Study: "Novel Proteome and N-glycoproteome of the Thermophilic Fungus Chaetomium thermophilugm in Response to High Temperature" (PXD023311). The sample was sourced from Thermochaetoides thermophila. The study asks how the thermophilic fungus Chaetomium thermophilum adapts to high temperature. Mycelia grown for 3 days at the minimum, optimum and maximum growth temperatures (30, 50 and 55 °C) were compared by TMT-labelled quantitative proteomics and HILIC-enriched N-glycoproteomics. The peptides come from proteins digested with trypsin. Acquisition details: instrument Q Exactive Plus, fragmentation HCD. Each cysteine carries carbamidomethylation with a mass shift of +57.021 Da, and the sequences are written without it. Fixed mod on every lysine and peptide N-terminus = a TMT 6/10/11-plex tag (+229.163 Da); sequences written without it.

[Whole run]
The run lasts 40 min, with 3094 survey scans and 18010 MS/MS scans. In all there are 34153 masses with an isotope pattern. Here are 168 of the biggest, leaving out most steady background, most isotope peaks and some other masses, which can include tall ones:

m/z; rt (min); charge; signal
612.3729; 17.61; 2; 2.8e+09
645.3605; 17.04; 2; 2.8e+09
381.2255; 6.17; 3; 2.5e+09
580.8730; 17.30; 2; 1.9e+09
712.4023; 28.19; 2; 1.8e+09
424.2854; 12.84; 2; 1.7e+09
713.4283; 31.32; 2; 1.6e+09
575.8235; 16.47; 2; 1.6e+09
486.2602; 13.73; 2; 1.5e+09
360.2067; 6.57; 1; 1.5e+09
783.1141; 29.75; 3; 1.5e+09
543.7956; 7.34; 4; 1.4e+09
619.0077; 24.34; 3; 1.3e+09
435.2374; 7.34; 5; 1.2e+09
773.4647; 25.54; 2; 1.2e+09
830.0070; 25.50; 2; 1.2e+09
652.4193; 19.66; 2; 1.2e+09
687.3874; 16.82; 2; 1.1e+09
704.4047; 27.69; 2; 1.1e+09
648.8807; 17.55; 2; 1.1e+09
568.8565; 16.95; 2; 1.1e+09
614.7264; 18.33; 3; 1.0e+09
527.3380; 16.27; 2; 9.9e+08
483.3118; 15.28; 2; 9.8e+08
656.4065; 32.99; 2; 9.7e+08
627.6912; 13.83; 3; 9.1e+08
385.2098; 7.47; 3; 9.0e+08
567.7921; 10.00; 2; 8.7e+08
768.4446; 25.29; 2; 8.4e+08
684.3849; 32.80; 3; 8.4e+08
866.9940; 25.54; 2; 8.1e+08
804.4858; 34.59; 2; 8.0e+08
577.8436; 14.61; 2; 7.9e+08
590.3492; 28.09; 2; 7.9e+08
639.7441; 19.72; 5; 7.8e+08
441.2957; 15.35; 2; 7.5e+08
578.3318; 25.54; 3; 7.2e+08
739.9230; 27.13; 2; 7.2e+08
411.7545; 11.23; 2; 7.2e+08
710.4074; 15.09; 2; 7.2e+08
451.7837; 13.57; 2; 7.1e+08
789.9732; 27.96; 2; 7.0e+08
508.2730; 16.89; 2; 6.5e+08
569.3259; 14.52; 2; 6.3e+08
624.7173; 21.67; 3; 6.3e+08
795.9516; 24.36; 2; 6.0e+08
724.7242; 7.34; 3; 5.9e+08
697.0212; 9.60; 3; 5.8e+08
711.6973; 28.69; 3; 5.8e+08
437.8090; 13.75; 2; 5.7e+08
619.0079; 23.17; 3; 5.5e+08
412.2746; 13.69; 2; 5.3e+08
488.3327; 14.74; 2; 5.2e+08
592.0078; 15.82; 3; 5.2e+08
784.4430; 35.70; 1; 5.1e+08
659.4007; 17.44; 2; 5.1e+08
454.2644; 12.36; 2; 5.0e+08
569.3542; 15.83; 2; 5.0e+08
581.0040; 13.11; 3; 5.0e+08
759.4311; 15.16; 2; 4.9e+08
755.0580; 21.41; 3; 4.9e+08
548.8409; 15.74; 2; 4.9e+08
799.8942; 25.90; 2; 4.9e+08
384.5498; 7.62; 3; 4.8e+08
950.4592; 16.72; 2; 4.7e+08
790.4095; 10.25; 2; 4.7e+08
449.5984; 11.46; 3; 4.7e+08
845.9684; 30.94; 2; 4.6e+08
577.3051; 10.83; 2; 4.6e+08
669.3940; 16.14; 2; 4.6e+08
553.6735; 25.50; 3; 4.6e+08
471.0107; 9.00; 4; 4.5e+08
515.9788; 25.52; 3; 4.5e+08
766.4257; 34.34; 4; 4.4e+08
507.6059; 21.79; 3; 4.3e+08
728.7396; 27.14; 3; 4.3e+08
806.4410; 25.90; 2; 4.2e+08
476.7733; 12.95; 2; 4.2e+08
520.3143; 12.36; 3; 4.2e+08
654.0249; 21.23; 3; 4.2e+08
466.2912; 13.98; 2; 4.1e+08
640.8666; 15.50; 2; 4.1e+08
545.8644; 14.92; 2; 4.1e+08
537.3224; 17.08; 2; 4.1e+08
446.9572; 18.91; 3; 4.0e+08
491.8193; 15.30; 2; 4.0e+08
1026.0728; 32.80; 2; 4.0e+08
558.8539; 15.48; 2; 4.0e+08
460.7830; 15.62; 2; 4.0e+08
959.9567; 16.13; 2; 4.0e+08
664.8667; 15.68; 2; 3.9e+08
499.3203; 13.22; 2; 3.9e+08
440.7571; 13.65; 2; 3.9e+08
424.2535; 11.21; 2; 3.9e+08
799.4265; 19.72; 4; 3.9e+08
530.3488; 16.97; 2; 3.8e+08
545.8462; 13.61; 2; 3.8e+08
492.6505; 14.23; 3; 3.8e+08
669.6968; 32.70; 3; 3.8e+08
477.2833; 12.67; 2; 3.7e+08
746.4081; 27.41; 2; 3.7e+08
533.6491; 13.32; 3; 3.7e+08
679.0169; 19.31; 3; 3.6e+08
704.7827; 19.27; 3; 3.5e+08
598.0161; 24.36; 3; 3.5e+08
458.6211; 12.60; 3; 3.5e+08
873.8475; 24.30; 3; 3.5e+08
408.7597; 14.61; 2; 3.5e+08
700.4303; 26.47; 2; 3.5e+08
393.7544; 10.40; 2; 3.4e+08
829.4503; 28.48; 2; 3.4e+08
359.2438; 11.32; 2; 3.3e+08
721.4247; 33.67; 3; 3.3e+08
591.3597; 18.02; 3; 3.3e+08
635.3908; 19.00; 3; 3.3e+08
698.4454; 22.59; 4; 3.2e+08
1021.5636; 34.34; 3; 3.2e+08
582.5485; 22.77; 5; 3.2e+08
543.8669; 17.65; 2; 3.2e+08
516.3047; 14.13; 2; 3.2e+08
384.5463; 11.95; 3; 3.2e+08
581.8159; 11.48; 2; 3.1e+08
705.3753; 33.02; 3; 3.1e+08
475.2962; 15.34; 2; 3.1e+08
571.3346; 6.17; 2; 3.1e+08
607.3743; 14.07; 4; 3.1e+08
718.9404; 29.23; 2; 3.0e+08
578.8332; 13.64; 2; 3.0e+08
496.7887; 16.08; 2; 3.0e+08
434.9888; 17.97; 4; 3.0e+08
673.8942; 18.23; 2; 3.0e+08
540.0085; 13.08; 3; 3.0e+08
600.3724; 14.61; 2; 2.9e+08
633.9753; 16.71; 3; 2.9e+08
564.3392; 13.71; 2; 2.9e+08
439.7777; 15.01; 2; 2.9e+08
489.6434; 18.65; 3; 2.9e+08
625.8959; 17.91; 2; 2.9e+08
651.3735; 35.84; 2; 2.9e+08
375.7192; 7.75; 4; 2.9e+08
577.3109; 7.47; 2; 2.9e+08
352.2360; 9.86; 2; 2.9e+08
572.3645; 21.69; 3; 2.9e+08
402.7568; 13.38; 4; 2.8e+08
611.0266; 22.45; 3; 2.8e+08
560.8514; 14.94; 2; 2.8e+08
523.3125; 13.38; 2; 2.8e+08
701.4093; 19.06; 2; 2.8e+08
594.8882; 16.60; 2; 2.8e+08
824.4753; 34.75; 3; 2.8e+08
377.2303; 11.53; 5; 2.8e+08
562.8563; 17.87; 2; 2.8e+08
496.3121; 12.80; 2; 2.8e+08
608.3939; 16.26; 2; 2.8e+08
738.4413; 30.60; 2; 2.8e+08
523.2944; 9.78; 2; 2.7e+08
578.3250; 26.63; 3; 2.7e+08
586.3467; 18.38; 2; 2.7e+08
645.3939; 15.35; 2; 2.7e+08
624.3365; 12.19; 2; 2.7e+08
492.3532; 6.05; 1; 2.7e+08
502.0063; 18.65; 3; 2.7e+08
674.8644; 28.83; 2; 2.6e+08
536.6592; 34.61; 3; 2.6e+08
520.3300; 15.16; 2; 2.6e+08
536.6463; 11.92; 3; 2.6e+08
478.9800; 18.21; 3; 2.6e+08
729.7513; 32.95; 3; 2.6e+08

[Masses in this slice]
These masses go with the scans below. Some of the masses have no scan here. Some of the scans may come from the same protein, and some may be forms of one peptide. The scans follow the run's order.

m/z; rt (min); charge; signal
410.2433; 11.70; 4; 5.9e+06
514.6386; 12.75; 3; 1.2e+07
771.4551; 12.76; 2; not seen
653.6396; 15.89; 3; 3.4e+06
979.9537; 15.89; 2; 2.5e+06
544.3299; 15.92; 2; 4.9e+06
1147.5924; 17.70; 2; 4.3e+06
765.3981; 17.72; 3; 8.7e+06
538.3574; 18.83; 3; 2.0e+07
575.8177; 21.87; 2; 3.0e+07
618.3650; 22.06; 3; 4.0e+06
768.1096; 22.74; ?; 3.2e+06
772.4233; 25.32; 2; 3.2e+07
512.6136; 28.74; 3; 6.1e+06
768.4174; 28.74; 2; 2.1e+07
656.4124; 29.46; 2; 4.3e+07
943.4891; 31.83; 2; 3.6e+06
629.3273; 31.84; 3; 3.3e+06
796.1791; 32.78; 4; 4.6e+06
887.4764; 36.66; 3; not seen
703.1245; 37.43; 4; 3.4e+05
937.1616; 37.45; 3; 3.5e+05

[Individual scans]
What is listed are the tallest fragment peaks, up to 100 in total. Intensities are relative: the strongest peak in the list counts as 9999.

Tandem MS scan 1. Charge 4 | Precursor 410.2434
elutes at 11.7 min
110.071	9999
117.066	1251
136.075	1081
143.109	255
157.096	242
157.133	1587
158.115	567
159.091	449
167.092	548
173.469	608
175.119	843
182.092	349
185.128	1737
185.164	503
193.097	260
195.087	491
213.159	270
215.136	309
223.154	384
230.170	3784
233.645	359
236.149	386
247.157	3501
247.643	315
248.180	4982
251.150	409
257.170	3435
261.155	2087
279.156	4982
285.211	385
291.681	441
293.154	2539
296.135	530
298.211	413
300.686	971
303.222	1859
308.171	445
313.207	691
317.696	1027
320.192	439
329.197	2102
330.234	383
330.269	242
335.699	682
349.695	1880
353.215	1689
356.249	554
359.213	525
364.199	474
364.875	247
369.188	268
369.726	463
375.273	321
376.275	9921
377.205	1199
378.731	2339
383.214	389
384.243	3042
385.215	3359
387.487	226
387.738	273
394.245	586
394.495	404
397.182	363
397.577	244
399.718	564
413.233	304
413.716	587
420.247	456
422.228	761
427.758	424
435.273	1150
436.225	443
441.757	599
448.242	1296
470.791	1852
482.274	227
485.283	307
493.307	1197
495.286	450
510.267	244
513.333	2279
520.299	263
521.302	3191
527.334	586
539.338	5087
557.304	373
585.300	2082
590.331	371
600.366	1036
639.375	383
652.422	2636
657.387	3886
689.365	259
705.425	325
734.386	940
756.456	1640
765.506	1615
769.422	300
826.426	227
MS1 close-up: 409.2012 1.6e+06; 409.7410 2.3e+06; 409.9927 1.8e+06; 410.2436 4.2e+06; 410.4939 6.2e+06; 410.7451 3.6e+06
Match: M(+15.99)AHLAIVGSHK 99%
Protein: Alpha-1,4 glucan phosphorylase (CTHT_0039120, G0S3W5, Chaetomium thermophilum)
Ion assignments: 110.071 is Imm-H, 157.096 is internal VG, 157.133 is internal LA-CO, 185.128 is internal LA, 185.164 is internal IV-CO, 213.159 is internal IV, 223.154 is internal HL-CO, 230.170 is whole tag, 251.150 is internal HL, 257.170 is y2++, 291.681 is y3-H2O++, 293.154 is b3++, 298.211 is internal LAI, 300.686 is y3++, 320.192 is y4-H2O++, 329.197 is y4++, 349.695 is b4++, 369.726 is y5-H2O++, 376.275 is y1, 377.205 is b1, 378.731 is y5++, 384.243 is b2-CH4SO, 385.215 is b5++, 394.245 is prec-CH4SO++++, 394.495 is prec-CH4SO++++ M+1, 397.577 is y9+++, 420.247 is a2, 435.273 is y6++, 441.757 is b6++, 448.242 is b2, 470.791 is y7++, 513.333 is y2, 521.302 is b3-CH4SO, 527.334 is y8++, 557.304 is a3, 585.300 is b3, 600.366 is y3, 639.375 is y4-H2O, 657.387 is y4, 705.425 is b5-CH4SO, 756.456 is y5, 769.422 is b5

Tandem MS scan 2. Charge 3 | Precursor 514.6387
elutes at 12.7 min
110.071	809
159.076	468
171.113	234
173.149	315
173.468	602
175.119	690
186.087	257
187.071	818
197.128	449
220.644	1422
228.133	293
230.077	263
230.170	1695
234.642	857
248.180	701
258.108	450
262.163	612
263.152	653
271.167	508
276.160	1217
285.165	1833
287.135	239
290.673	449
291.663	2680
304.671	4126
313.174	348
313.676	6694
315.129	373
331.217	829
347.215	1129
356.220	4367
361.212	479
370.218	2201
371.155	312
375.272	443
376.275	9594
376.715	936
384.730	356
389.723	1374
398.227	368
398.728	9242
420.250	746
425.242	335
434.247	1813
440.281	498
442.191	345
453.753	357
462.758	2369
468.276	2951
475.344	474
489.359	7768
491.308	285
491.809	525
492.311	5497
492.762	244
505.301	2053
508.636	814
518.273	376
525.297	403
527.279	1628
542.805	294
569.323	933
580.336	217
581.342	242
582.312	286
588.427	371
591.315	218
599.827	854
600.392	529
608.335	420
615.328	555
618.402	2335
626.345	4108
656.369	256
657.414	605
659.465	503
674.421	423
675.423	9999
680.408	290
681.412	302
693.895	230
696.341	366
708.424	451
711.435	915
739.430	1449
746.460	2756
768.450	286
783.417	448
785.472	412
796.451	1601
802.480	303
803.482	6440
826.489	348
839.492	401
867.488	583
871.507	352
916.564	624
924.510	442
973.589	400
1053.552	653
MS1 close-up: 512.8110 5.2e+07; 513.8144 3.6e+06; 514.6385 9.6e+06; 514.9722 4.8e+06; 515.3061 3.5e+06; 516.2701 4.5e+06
Match: THTGLGAGEIK 99%
Protein: Alpha-1,4 glucan phosphorylase (CTHT_0039120, G0S3W5, Chaetomium thermophilum)
Ion assignments: 110.071 is Imm-H, 159.076 is internal TG, 171.113 is internal GL, 186.087 is internal GAG, 187.071 is internal GE, 228.133 is internal GLG, 230.170 is whole tag, 234.642 is b2++, 258.108 is internal AGE, 276.160 is b3-H2O++, 285.165 is b3++, 304.671 is b4-H2O++, 313.676 is b4++, 315.129 is internal GAGE, 331.217 is b1, 361.212 is b5-H2O++, 370.218 is b5++, 376.275 is y1, 389.723 is b6-H2O++, 398.728 is b6++, 425.242 is b7-H2O++, 434.247 is b7++, 440.281 is a2, 453.753 is b8-H2O++, 462.758 is b8++, 468.276 is b2, 489.359 is y2, 508.636 is prec-H2O+++, 518.273 is b9-H2O++, 527.279 is b9++, 569.323 is b3, 600.392 is y3-H2O, 608.335 is b4-H2O, 618.402 is y3, 626.345 is b4, 657.414 is y4-H2O, 675.423 is y4, 711.435 is a5, 739.430 is b5, 746.460 is y5, 768.450 is a6, 785.472 is y6-H2O, 796.451 is b6, 803.482 is y6, 839.492 is a7, 867.488 is b7, 916.564 is y7, 924.510 is b8, 973.589 is y8, 1053.552 is b9

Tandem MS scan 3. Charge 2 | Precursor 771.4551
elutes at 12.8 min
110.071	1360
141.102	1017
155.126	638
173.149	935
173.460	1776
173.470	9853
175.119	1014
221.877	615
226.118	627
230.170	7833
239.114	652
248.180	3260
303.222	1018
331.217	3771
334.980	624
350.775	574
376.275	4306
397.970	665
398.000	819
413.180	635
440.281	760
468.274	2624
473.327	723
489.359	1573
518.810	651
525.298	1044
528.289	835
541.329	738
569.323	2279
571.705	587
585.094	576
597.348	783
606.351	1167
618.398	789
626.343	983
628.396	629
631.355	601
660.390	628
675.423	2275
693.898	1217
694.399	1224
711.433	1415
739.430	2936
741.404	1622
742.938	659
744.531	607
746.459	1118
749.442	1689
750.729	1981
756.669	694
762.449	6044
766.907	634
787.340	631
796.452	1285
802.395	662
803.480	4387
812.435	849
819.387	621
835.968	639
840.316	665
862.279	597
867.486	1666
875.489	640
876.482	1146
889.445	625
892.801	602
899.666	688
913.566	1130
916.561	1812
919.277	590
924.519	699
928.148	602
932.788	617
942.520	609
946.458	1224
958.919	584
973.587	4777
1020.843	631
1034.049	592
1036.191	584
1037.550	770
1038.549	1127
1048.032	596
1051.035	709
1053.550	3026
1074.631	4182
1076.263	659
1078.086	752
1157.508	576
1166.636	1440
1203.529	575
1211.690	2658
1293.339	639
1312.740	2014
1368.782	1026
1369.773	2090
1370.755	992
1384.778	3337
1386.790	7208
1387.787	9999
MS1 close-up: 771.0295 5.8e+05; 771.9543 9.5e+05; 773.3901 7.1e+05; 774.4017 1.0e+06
The same neutral mass as scan 2, in a different charge state and at about the same time. Shared peaks include scan 2's y1, y2, y3, y4, y5, y6, y7 and y8.
Match: THTGLGAGEIK 99%
Protein: Alpha-1,4 glucan phosphorylase (CTHT_0039120, G0S3W5, Chaetomium thermophilum)
Ion assignments: 110.071 is Imm-H, 230.170 is whole tag, 303.222 is a1, 331.217 is b1, 376.275 is y1, 440.281 is a2, 468.274 is b2, 489.359 is y2, 541.329 is a3, 569.323 is b3, 597.348 is y10-H2O++, 606.351 is y10++, 618.398 is y3, 626.343 is b4, 675.423 is y4, 711.433 is a5, 739.430 is b5, 746.459 is y5, 762.449 is prec-H2O++, 796.452 is b6, 803.480 is y6, 867.486 is b7, 916.561 is y7, 973.587 is y8, 1053.550 is b9, 1074.631 is y9, 1166.636 is b10, 1211.690 is y10

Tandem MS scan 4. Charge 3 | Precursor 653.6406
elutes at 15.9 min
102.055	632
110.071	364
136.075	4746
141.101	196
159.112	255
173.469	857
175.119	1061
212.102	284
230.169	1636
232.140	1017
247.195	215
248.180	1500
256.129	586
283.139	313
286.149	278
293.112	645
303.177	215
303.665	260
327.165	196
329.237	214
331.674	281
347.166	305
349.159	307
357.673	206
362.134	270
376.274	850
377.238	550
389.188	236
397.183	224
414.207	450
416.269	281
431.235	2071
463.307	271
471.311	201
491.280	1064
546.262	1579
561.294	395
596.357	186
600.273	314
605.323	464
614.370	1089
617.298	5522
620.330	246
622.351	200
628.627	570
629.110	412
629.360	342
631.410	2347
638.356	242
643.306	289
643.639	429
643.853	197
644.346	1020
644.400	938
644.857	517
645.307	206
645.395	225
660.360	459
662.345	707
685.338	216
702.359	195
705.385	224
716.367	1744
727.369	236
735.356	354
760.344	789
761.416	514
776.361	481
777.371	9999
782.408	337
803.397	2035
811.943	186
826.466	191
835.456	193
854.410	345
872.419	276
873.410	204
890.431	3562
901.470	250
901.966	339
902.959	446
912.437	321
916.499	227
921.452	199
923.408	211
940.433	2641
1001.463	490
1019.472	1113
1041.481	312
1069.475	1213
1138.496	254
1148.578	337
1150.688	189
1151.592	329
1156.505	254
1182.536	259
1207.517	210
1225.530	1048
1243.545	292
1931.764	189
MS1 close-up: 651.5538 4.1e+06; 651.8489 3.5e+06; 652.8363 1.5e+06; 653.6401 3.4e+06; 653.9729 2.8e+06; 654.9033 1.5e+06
Match: FNNGDYESSVADQQR 99%
Protein: Alpha-1,4 glucan phosphorylase (CTHT_0039120, G0S3W5, Chaetomium thermophilum)
Ion assignments: 102.055 is Imm-E, 136.075 is Imm-Y, 175.119 is y1, 230.169 is whole tag, 286.149 is y2-NH3, 293.112 is internal YE, 303.177 is y2, 377.238 is b1, 414.207 is y3-NH3, 431.235 is y3, 491.280 is b2, 546.262 is y4, 600.273 is y5-NH3, 605.323 is b3, 617.298 is y5, 662.345 is b4, 716.367 is y6, 760.344 is b5-NH3, 777.371 is b5, 803.397 is y7, 872.419 is y8-H2O, 873.410 is y8-NH3, 890.431 is y8, 912.437 is a6, 923.408 is b6-NH3, 940.433 is b6, 1001.463 is y9-H2O, 1019.472 is y9, 1041.481 is a7, 1069.475 is b7, 1138.496 is b8-H2O, 1156.505 is b8, 1182.536 is y10, 1225.530 is b9-H2O, 1243.545 is b9

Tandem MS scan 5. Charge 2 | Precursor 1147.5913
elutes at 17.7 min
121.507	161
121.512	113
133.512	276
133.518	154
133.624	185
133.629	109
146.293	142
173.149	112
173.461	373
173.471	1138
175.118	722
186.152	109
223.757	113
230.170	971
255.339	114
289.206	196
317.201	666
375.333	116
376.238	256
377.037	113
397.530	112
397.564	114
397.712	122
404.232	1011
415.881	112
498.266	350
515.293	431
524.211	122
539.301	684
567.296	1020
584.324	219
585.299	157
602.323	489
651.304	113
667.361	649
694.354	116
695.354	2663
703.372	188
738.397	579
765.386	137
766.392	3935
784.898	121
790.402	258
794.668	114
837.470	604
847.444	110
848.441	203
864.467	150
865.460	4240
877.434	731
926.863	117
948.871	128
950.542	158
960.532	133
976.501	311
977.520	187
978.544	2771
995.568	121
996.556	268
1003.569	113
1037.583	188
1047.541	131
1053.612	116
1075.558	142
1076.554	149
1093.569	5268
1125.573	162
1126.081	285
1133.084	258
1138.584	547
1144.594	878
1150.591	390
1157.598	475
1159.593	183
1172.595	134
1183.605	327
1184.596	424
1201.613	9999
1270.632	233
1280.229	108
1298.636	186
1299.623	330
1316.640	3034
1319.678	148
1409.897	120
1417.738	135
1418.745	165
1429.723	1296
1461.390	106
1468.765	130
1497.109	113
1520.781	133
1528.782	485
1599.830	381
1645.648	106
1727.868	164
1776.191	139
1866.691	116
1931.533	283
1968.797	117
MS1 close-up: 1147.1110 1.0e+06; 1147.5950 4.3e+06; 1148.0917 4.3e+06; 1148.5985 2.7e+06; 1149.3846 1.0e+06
Match: SSYQAVIN(+0.98)GPAVSSTSPTAAR 99%
Protein: Putative actin binding protein (CTHT_0059400, G0SER2, Chaetomium thermophilum)
Ion assignments: 175.118 is y1, 230.170 is whole tag, 289.206 is a1, 317.201 is b1, 376.238 is a2, 404.232 is b2, 498.266 is y5-NH3, 515.293 is y5, 539.301 is a3, 567.296 is b3, 585.299 is y6-NH3, 602.323 is y6, 667.361 is a4, 695.354 is b4, 703.372 is y7, 738.397 is a5, 766.392 is b5, 790.402 is y8, 837.470 is a6, 847.444 is b6-H2O, 848.441 is b6-NH3, 865.460 is b6, 877.434 is y9, 950.542 is a7, 960.532 is b7-H2O, 976.501 is y10, 978.544 is b7, 1047.541 is y11, 1075.558 is b8-H2O, 1076.554 is b8-H2O M+1, 1093.569 is b8, 1138.584 is prec-H2O++, 1144.594 is y12, 1150.591 is b9, 1183.605 is y13-H2O, 1184.596 is y13-NH3, 1201.613 is y13, 1298.636 is y14-H2O, 1299.623 is y14-NH3, 1316.640 is y14, 1417.738 is b12, 1418.745 is b12 M+1, 1429.723 is y15, 1528.782 is y16, 1599.830 is y17

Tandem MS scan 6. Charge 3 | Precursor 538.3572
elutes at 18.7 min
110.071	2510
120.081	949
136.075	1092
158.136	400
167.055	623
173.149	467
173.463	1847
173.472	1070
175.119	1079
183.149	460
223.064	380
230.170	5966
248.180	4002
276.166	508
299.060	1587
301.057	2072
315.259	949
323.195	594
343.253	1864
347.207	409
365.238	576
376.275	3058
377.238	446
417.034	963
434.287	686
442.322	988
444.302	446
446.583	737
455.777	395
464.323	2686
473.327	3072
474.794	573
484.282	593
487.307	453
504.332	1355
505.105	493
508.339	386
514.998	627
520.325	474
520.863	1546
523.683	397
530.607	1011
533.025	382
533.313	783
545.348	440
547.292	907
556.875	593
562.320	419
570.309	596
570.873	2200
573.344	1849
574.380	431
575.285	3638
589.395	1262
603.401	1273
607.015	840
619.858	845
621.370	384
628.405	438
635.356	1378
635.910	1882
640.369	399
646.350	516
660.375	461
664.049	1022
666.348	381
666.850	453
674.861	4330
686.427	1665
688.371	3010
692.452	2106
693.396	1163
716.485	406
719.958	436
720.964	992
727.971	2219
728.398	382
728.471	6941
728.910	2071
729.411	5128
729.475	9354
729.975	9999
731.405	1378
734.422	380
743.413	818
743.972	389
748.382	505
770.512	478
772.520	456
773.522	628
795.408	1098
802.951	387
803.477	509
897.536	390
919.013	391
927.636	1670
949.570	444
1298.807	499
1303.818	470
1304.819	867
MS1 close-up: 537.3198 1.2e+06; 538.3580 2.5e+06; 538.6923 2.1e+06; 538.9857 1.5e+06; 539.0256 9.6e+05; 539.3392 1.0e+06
Match: LTELPKPK 99%
Protein: Putative actin binding protein (CTHT_0059400, G0SER2, Chaetomium thermophilum)
Ion assignments: 230.170 is whole tag, 315.259 is a1, 343.253 is b1, 376.275 is y1, 444.302 is b2, 464.323 is y4++, 473.327 is y2, 520.863 is y5++, 545.348 is a3, 570.873 is b6++, 573.344 is b3, 635.910 is y7++, 686.427 is b4, 927.636 is y4

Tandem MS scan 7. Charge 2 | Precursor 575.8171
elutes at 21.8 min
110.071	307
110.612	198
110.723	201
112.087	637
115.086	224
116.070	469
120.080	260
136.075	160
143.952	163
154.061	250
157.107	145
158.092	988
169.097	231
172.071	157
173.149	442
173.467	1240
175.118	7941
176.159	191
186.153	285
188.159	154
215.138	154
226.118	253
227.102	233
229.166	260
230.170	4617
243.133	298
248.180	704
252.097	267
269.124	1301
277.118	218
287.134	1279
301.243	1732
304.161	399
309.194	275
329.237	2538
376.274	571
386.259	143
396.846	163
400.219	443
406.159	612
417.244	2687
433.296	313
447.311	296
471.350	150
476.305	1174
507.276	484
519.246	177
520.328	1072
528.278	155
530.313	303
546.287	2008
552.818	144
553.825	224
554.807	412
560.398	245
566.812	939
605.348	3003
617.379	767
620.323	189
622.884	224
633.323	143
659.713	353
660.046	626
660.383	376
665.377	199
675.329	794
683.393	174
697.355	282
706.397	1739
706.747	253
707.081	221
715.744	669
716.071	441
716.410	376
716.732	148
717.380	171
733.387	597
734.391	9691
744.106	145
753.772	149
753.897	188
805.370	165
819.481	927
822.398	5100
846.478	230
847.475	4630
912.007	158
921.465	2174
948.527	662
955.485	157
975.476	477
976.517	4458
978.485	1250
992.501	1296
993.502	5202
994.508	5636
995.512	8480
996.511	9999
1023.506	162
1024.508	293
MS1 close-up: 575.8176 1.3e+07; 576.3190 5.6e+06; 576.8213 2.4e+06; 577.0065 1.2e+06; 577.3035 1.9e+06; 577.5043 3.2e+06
Match: VFEEIER 99%
Protein: Alpha-1,4 glucan phosphorylase (CTHT_0039120, G0S3W5, Chaetomium thermophilum)
Ion assignments: 112.087 is Imm-R-NH3, 120.080 is Imm-F, 157.107 is y1-H2O, 158.092 is y1-NH3, 175.118 is y1, 215.138 is internal EI-CO, 230.170 is whole tag, 243.133 is internal EI, 277.118 is internal FE, 287.134 is y2-NH3, 301.243 is a1, 304.161 is y2, 329.237 is b1, 400.219 is y3-NH3, 406.159 is internal FEE, 417.244 is y3, 476.305 is b2, 519.246 is internal FEEI, 528.278 is y4-H2O, 546.287 is y4, 566.812 is prec-H2O++, 605.348 is b3, 675.329 is y5, 706.397 is a4, 734.391 is b4, 805.370 is y6-NH3, 819.481 is a5, 822.398 is y6, 847.475 is b5, 948.527 is a6, 976.517 is b6

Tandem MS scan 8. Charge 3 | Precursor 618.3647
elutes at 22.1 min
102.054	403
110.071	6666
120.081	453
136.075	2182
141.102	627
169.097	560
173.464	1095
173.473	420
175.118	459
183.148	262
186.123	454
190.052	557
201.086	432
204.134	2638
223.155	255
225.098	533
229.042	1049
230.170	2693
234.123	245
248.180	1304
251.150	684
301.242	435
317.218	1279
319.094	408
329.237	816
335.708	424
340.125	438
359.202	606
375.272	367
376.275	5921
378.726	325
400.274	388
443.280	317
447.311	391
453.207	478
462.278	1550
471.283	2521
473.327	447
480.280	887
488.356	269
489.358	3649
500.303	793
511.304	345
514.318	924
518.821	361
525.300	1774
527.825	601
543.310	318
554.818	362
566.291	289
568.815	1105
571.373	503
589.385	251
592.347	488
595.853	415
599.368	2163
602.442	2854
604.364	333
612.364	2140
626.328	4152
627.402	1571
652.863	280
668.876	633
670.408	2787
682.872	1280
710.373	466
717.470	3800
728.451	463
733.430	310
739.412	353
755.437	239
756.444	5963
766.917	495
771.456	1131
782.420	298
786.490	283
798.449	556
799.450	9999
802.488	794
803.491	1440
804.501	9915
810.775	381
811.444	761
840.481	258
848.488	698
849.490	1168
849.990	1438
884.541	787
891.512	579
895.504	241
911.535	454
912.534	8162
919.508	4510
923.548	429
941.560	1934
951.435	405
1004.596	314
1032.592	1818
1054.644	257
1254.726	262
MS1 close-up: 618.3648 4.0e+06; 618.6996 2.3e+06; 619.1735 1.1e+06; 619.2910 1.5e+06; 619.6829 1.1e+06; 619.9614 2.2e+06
Match: VNGVAELHSDLIK 99%
Protein: Alpha-1,4 glucan phosphorylase (CTHT_0039120, G0S3W5, Chaetomium thermophilum)
Ion assignments: 102.054 is Imm-E, 110.071 is Imm-H, 201.086 is internal AE, 223.155 is internal LH-CO, 225.098 is internal HS, 230.170 is whole tag, 251.150 is internal LH, 301.242 is a1, 329.237 is b1, 340.125 is internal HSD, 376.275 is y1, 443.280 is b2, 453.207 is internal LHSD, 462.278 is y6-H2O++, 471.283 is y6++, 489.358 is y2, 500.303 is b3, 518.821 is y7-H2O++, 525.300 is b8++, 527.825 is y7++, 568.815 is b9++, 571.373 is a4, 592.347 is y8++, 599.368 is b4, 602.442 is y3, 612.364 is prec-H2O+++, 626.328 is b10++, 670.408 is b5, 682.872 is b11++, 717.470 is y4, 739.412 is b12++, 771.456 is a6, 782.420 is b6-NH3, 786.490 is y5-H2O, 799.450 is b6, 804.501 is y5, 884.541 is a7, 895.504 is b7-NH3, 912.534 is b7, 923.548 is y6-H2O, 941.560 is y6, 1054.644 is y7, 1254.726 is y9

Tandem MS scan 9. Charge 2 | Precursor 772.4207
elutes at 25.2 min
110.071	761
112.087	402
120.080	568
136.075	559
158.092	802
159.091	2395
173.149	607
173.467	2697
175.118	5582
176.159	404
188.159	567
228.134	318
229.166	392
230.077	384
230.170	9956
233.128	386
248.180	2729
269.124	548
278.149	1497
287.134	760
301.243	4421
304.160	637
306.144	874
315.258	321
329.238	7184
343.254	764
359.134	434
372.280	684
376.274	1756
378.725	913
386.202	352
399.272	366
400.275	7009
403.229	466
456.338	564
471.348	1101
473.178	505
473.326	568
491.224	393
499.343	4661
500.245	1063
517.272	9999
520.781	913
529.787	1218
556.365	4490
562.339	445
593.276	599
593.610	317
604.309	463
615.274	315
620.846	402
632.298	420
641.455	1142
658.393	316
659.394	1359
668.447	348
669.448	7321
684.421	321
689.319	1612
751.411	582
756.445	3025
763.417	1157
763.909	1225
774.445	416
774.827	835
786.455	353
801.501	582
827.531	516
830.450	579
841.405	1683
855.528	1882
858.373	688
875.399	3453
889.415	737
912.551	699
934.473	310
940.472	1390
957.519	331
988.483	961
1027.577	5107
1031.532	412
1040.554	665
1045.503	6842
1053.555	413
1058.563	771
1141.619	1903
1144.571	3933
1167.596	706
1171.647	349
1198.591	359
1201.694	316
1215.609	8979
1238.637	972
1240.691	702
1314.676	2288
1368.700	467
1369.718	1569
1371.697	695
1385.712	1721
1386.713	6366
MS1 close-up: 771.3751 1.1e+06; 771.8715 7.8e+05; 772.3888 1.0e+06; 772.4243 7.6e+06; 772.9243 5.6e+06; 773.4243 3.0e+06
Match: VAVGIWGDNVER 99%
Protein: Ribonucleoside-diphosphate reductase (CTHT_0007080, G0RYL1, Chaetomium thermophilum)
Ion assignments: 112.087 is Imm-R-NH3, 158.092 is y1-NH3, 159.091 is Imm-W, 175.118 is y1, 228.134 is internal AVG, 230.077 is internal DN, 230.170 is whole tag, 287.134 is y2-NH3, 301.243 is a1, 304.160 is y2, 329.238 is b1, 359.134 is internal WGD, 372.280 is a2, 386.202 is y3-NH3, 400.275 is b2, 403.229 is y3, 471.348 is a3, 473.178 is internal WGDN, 499.343 is b3, 500.245 is y4-NH3, 517.272 is y4, 556.365 is b4, 615.274 is y5-NH3, 632.298 is y5, 641.455 is a5, 669.448 is b5, 689.319 is y6, 763.417 is prec-H2O++, 763.909 is prec-NH3++, 827.531 is a6, 855.528 is b6, 858.373 is y7-NH3, 875.399 is y7, 912.551 is b7, 988.483 is y8, 1027.577 is b8, 1045.503 is y9, 1141.619 is b9, 1144.571 is y10, 1198.591 is y11-NH3, 1215.609 is y11, 1240.691 is b10, 1369.718 is b11

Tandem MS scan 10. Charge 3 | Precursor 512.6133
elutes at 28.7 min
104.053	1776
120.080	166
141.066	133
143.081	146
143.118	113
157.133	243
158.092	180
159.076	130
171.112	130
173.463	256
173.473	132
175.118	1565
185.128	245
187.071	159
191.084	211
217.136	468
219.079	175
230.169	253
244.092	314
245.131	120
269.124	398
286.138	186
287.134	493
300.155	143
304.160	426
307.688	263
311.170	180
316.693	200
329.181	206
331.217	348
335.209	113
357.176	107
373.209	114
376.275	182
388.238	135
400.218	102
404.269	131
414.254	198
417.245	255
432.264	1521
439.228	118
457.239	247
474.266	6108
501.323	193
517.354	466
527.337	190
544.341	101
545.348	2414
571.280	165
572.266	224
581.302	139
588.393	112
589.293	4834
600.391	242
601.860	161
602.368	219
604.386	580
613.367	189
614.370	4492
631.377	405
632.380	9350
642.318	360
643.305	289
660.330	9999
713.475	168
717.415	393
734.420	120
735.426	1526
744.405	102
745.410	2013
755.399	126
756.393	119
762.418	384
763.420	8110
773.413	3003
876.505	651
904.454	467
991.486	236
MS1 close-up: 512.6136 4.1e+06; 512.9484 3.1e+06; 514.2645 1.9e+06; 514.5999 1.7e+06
Match: TTLSMIADGLER 99%
Protein: Nucleoporin NIC96 (NIC96, G0S024, Chaetomium thermophilum)
Ion assignments: 104.053 is Imm-M, 143.118 is internal GL-CO, 157.133 is internal IA-CO, 158.092 is y1-NH3, 159.076 is internal AD-CO, 171.112 is internal GL, 175.118 is y1, 185.128 is internal IA, 187.071 is internal AD, 191.084 is internal SM-CO, 217.136 is internal MI-CO, 219.079 is internal SM, 230.169 is whole tag, 244.092 is internal ADG, 245.131 is internal MI, 286.138 is internal DGL, 287.134 is y2-NH3, 300.155 is internal IAD, 304.160 is y2, 331.217 is b1, 357.176 is internal IADG, 400.218 is y3-NH3, 404.269 is a2, 414.254 is b2-H2O, 417.245 is y3, 432.264 is b2, 457.239 is y4-NH3, 474.266 is y4, 517.354 is a3, 527.337 is b3-H2O, 545.348 is b3, 571.280 is y5-H2O, 572.266 is y5-NH3, 589.293 is y5, 604.386 is a4, 614.370 is b4-H2O, 632.380 is b4, 642.318 is y6-H2O, 643.305 is y6-NH3, 660.330 is y6, 735.426 is a5, 745.410 is b5-H2O, 755.399 is y7-H2O, 756.393 is y7-NH3, 763.420 is b5, 773.413 is y7, 876.505 is b6, 904.454 is y8, 991.486 is y9

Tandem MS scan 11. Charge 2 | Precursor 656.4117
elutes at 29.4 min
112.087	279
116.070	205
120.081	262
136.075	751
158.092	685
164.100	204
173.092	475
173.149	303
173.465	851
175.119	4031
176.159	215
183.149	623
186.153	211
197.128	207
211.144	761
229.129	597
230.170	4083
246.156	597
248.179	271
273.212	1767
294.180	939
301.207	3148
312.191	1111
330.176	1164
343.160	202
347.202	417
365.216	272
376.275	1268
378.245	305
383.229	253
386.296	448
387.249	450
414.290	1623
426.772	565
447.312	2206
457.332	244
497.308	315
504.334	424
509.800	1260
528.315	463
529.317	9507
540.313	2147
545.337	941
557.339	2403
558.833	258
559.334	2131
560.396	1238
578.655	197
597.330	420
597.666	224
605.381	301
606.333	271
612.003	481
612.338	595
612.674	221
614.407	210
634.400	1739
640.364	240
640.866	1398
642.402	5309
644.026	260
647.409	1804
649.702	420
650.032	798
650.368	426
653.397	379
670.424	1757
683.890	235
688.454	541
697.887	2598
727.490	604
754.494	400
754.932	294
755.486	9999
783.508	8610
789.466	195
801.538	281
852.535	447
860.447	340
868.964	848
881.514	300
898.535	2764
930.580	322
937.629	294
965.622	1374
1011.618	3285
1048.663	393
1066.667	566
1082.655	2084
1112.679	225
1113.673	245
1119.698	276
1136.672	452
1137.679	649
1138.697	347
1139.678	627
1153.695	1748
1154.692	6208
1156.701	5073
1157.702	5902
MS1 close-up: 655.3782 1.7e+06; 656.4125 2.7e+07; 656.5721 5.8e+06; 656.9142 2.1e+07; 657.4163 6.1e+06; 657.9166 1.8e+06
Match: ALDILPLTAR 99%
Protein: Nucleoporin NIC96 (NIC96, G0S024, Chaetomium thermophilum)
Ion assignments: 112.087 is Imm-R-NH3, 158.092 is y1-NH3, 173.092 is internal TA, 175.119 is y1, 183.149 is internal LP-CO, 211.144 is internal LP, 229.129 is y2-NH3, 230.170 is whole tag, 246.156 is y2, 273.212 is a1, 294.180 is internal PLT-H2O, 301.207 is b1, 312.191 is internal PLT, 330.176 is y3-NH3, 347.202 is y3, 383.229 is internal PLTA, 386.296 is a2, 414.290 is b2, 497.308 is y9-H2O++, 529.317 is b3, 540.313 is y5-NH3, 557.339 is y5, 614.407 is a4, 642.402 is b4, 647.409 is prec-H2O++, 653.397 is y6-NH3, 670.424 is y6, 727.490 is a5, 755.486 is b5, 783.508 is y7, 852.535 is b6, 881.514 is y8-NH3, 898.535 is y8, 937.629 is a7, 965.622 is b7, 1011.618 is y9, 1048.663 is b8-H2O, 1066.667 is b8, 1119.698 is b9-H2O

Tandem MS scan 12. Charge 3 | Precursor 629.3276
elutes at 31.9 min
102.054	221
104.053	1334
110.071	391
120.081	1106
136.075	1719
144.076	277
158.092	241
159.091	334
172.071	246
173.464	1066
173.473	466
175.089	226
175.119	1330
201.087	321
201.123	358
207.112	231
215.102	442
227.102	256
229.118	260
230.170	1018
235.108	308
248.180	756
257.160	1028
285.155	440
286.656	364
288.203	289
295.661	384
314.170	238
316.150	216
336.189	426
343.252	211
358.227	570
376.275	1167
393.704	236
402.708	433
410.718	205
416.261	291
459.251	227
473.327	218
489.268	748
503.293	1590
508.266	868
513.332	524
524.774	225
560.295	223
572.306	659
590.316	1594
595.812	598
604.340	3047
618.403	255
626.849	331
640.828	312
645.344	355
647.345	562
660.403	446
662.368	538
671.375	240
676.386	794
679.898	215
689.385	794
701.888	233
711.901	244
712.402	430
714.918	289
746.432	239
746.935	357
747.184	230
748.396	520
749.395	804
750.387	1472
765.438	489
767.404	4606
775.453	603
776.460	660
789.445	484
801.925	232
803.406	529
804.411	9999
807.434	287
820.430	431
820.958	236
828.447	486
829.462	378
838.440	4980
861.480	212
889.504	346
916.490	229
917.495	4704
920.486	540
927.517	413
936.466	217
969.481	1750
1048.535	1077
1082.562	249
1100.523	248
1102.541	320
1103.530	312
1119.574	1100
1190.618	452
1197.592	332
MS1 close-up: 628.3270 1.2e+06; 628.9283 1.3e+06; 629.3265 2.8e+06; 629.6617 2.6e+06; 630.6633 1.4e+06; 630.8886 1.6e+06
Match: QMTVDLMAYTSQLR 99%
Protein: Nucleoporin NIC96 (NIC96, G0S024, Chaetomium thermophilum)
Ion assignments: 104.053 is Imm-M, 136.075 is Imm-Y, 158.092 is y1-NH3, 175.119 is y1, 201.123 is internal TV, 207.112 is internal AY-CO, 215.102 is internal VD, 229.118 is internal DL, 230.170 is whole tag, 235.108 is internal AY, 288.203 is y2, 316.150 is internal TVD, 358.227 is b1, 410.718 is y7-H2O++, 416.261 is y3, 489.268 is b2, 503.293 is y4, 572.306 is b3-H2O, 590.316 is b3, 604.340 is y5, 671.375 is b4-H2O, 689.385 is b4, 749.395 is y6-H2O, 767.404 is y6, 804.411 is b5, 820.430 is y7-H2O, 838.440 is y7, 889.504 is a6, 917.495 is b6, 969.481 is y8, 1048.535 is b7, 1082.562 is y9, 1102.541 is b8-NH3, 1119.574 is b8, 1197.592 is y10

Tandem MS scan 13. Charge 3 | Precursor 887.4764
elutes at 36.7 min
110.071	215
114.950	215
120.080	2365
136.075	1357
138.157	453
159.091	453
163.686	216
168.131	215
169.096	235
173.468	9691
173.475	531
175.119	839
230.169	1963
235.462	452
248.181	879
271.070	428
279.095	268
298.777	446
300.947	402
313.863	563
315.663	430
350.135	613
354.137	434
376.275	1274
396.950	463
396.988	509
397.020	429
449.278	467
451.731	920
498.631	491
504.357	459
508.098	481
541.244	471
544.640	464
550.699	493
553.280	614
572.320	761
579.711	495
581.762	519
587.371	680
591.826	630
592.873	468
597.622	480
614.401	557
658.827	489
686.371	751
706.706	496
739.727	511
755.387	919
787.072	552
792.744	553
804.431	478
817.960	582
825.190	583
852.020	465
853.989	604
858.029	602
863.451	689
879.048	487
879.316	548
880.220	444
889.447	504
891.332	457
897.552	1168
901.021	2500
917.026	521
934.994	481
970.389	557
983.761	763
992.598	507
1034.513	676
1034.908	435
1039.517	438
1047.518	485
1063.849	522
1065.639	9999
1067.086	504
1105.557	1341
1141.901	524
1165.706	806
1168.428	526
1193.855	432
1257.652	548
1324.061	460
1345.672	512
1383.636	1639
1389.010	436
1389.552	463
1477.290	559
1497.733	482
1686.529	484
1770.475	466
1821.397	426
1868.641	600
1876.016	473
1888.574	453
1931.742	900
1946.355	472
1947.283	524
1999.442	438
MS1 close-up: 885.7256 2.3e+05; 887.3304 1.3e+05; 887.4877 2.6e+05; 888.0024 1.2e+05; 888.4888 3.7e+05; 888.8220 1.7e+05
Match: unidentified

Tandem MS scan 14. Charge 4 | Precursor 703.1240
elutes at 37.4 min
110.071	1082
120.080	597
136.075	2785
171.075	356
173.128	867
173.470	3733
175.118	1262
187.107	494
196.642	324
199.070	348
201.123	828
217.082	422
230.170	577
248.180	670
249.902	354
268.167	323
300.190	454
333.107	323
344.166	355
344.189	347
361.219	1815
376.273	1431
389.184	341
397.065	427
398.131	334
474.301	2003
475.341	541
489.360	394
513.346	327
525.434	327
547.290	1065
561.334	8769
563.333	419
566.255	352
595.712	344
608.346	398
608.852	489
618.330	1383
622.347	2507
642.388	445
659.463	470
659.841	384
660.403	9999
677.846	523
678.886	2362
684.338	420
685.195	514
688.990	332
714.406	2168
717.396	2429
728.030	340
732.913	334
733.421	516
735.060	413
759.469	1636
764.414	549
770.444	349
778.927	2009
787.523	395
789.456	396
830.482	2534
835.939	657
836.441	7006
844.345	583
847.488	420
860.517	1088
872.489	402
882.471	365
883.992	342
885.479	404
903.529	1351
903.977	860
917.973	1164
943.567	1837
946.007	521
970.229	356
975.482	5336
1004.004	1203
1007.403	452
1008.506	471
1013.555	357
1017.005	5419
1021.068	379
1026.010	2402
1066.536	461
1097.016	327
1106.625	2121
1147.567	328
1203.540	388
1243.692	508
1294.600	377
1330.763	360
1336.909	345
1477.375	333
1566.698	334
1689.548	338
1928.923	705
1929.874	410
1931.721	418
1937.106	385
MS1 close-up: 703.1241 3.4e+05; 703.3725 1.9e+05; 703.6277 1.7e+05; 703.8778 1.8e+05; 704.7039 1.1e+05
Match: TTDAVLLYHLAEDYDTVVSIVSR 99%
Protein: Nucleoporin NIC96 (NIC96, G0S024, Chaetomium thermophilum)
Ion assignments: 110.071 is Imm-H, 136.075 is Imm-Y, 173.128 is internal TV-CO, 175.118 is y1, 187.107 is internal VS, 199.070 is internal TD-H2O, 201.123 is internal TV, 217.082 is internal TD, 230.170 is whole tag, 300.190 is internal TVV, 344.189 is y3-NH3, 361.219 is y3, 474.301 is y4, 547.290 is b3, 561.334 is y5, 618.330 is b4, 622.347 is b9++, 642.388 is y6-H2O, 660.403 is y6, 678.886 is b10++, 714.406 is b11++, 717.396 is b5, 759.469 is y7, 778.927 is b12++, 830.482 is b6, 836.441 is b13++, 860.517 is y8, 917.973 is b14++, 943.567 is b7, 975.482 is b15++, 1017.005 is b16-H2O++, 1026.010 is b16++, 1066.536 is b17-H2O++, 1106.625 is b8, 1243.692 is b9

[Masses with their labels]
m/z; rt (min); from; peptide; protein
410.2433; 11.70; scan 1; M(+15.99)AHLAIVGSHK; Alpha-1,4 glucan phosphorylase (G0S3W5)
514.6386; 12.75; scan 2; THTGLGAGEIK; Alpha-1,4 glucan phosphorylase (G0S3W5)
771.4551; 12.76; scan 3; THTGLGAGEIK; Alpha-1,4 glucan phosphorylase (G0S3W5)
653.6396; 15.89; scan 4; FNNGDYESSVADQQR; Alpha-1,4 glucan phosphorylase (G0S3W5)
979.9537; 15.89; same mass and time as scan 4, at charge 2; FNNGDYESSVADQQR; Alpha-1,4 glucan phosphorylase (G0S3W5)
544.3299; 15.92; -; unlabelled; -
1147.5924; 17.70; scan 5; SSYQAVIN(+0.98)GPAVSSTSPTAAR; Putative actin binding protein (G0SER2)
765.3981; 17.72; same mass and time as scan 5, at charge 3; SSYQAVIN(+0.98)GPAVSSTSPTAAR; Putative actin binding protein (G0SER2)
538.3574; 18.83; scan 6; LTELPKPK; Putative actin binding protein (G0SER2)
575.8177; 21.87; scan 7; VFEEIER; Alpha-1,4 glucan phosphorylase (G0S3W5)
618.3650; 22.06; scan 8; VNGVAELHSDLIK; Alpha-1,4 glucan phosphorylase (G0S3W5)
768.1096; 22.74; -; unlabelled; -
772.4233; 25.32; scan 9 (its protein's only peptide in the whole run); VAVGIWGDNVER; Ribonucleoside-diphosphate reductase (G0RYL1) (rests on one peptide)
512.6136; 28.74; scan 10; TTLSMIADGLER; NIC96
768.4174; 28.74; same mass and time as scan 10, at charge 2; TTLSMIADGLER; NIC96
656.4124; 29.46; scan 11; ALDILPLTAR; NIC96
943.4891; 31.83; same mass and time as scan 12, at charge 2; QMTVDLMAYTSQLR; NIC96
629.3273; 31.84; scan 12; QMTVDLMAYTSQLR; NIC96
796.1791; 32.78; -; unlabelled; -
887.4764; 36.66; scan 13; unlabelled; -
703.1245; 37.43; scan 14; TTDAVLLYHLAEDYDTVVSIVSR; NIC96
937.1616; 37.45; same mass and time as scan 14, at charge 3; TTDAVLLYHLAEDYDTVVSIVSR; NIC96

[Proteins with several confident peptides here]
- Scans 1, 2, 3, 4, 7 and 8: 5 peptides of Alpha-1,4 glucan phosphorylase (CTHT_0039120, G0S3W5, Chaetomium thermophilum). These scans cover residues 40-50, 313-327, 489-512 and 793-799 of its 885 residues.
- Scans 5 and 6: 2 peptides of Putative actin binding protein (CTHT_0059400, G0SER2, Chaetomium thermophilum). These scans cover residues 15-35 and 335-342 of its 789 residues.
- Scans 10, 11, 12 and 14: 4 peptides of Nucleoporin NIC96 (NIC96, G0S024, Chaetomium thermophilum). These scans cover residues 259-270, 884-906, 1010-1019 and 1082-1095 of its 1112 residues.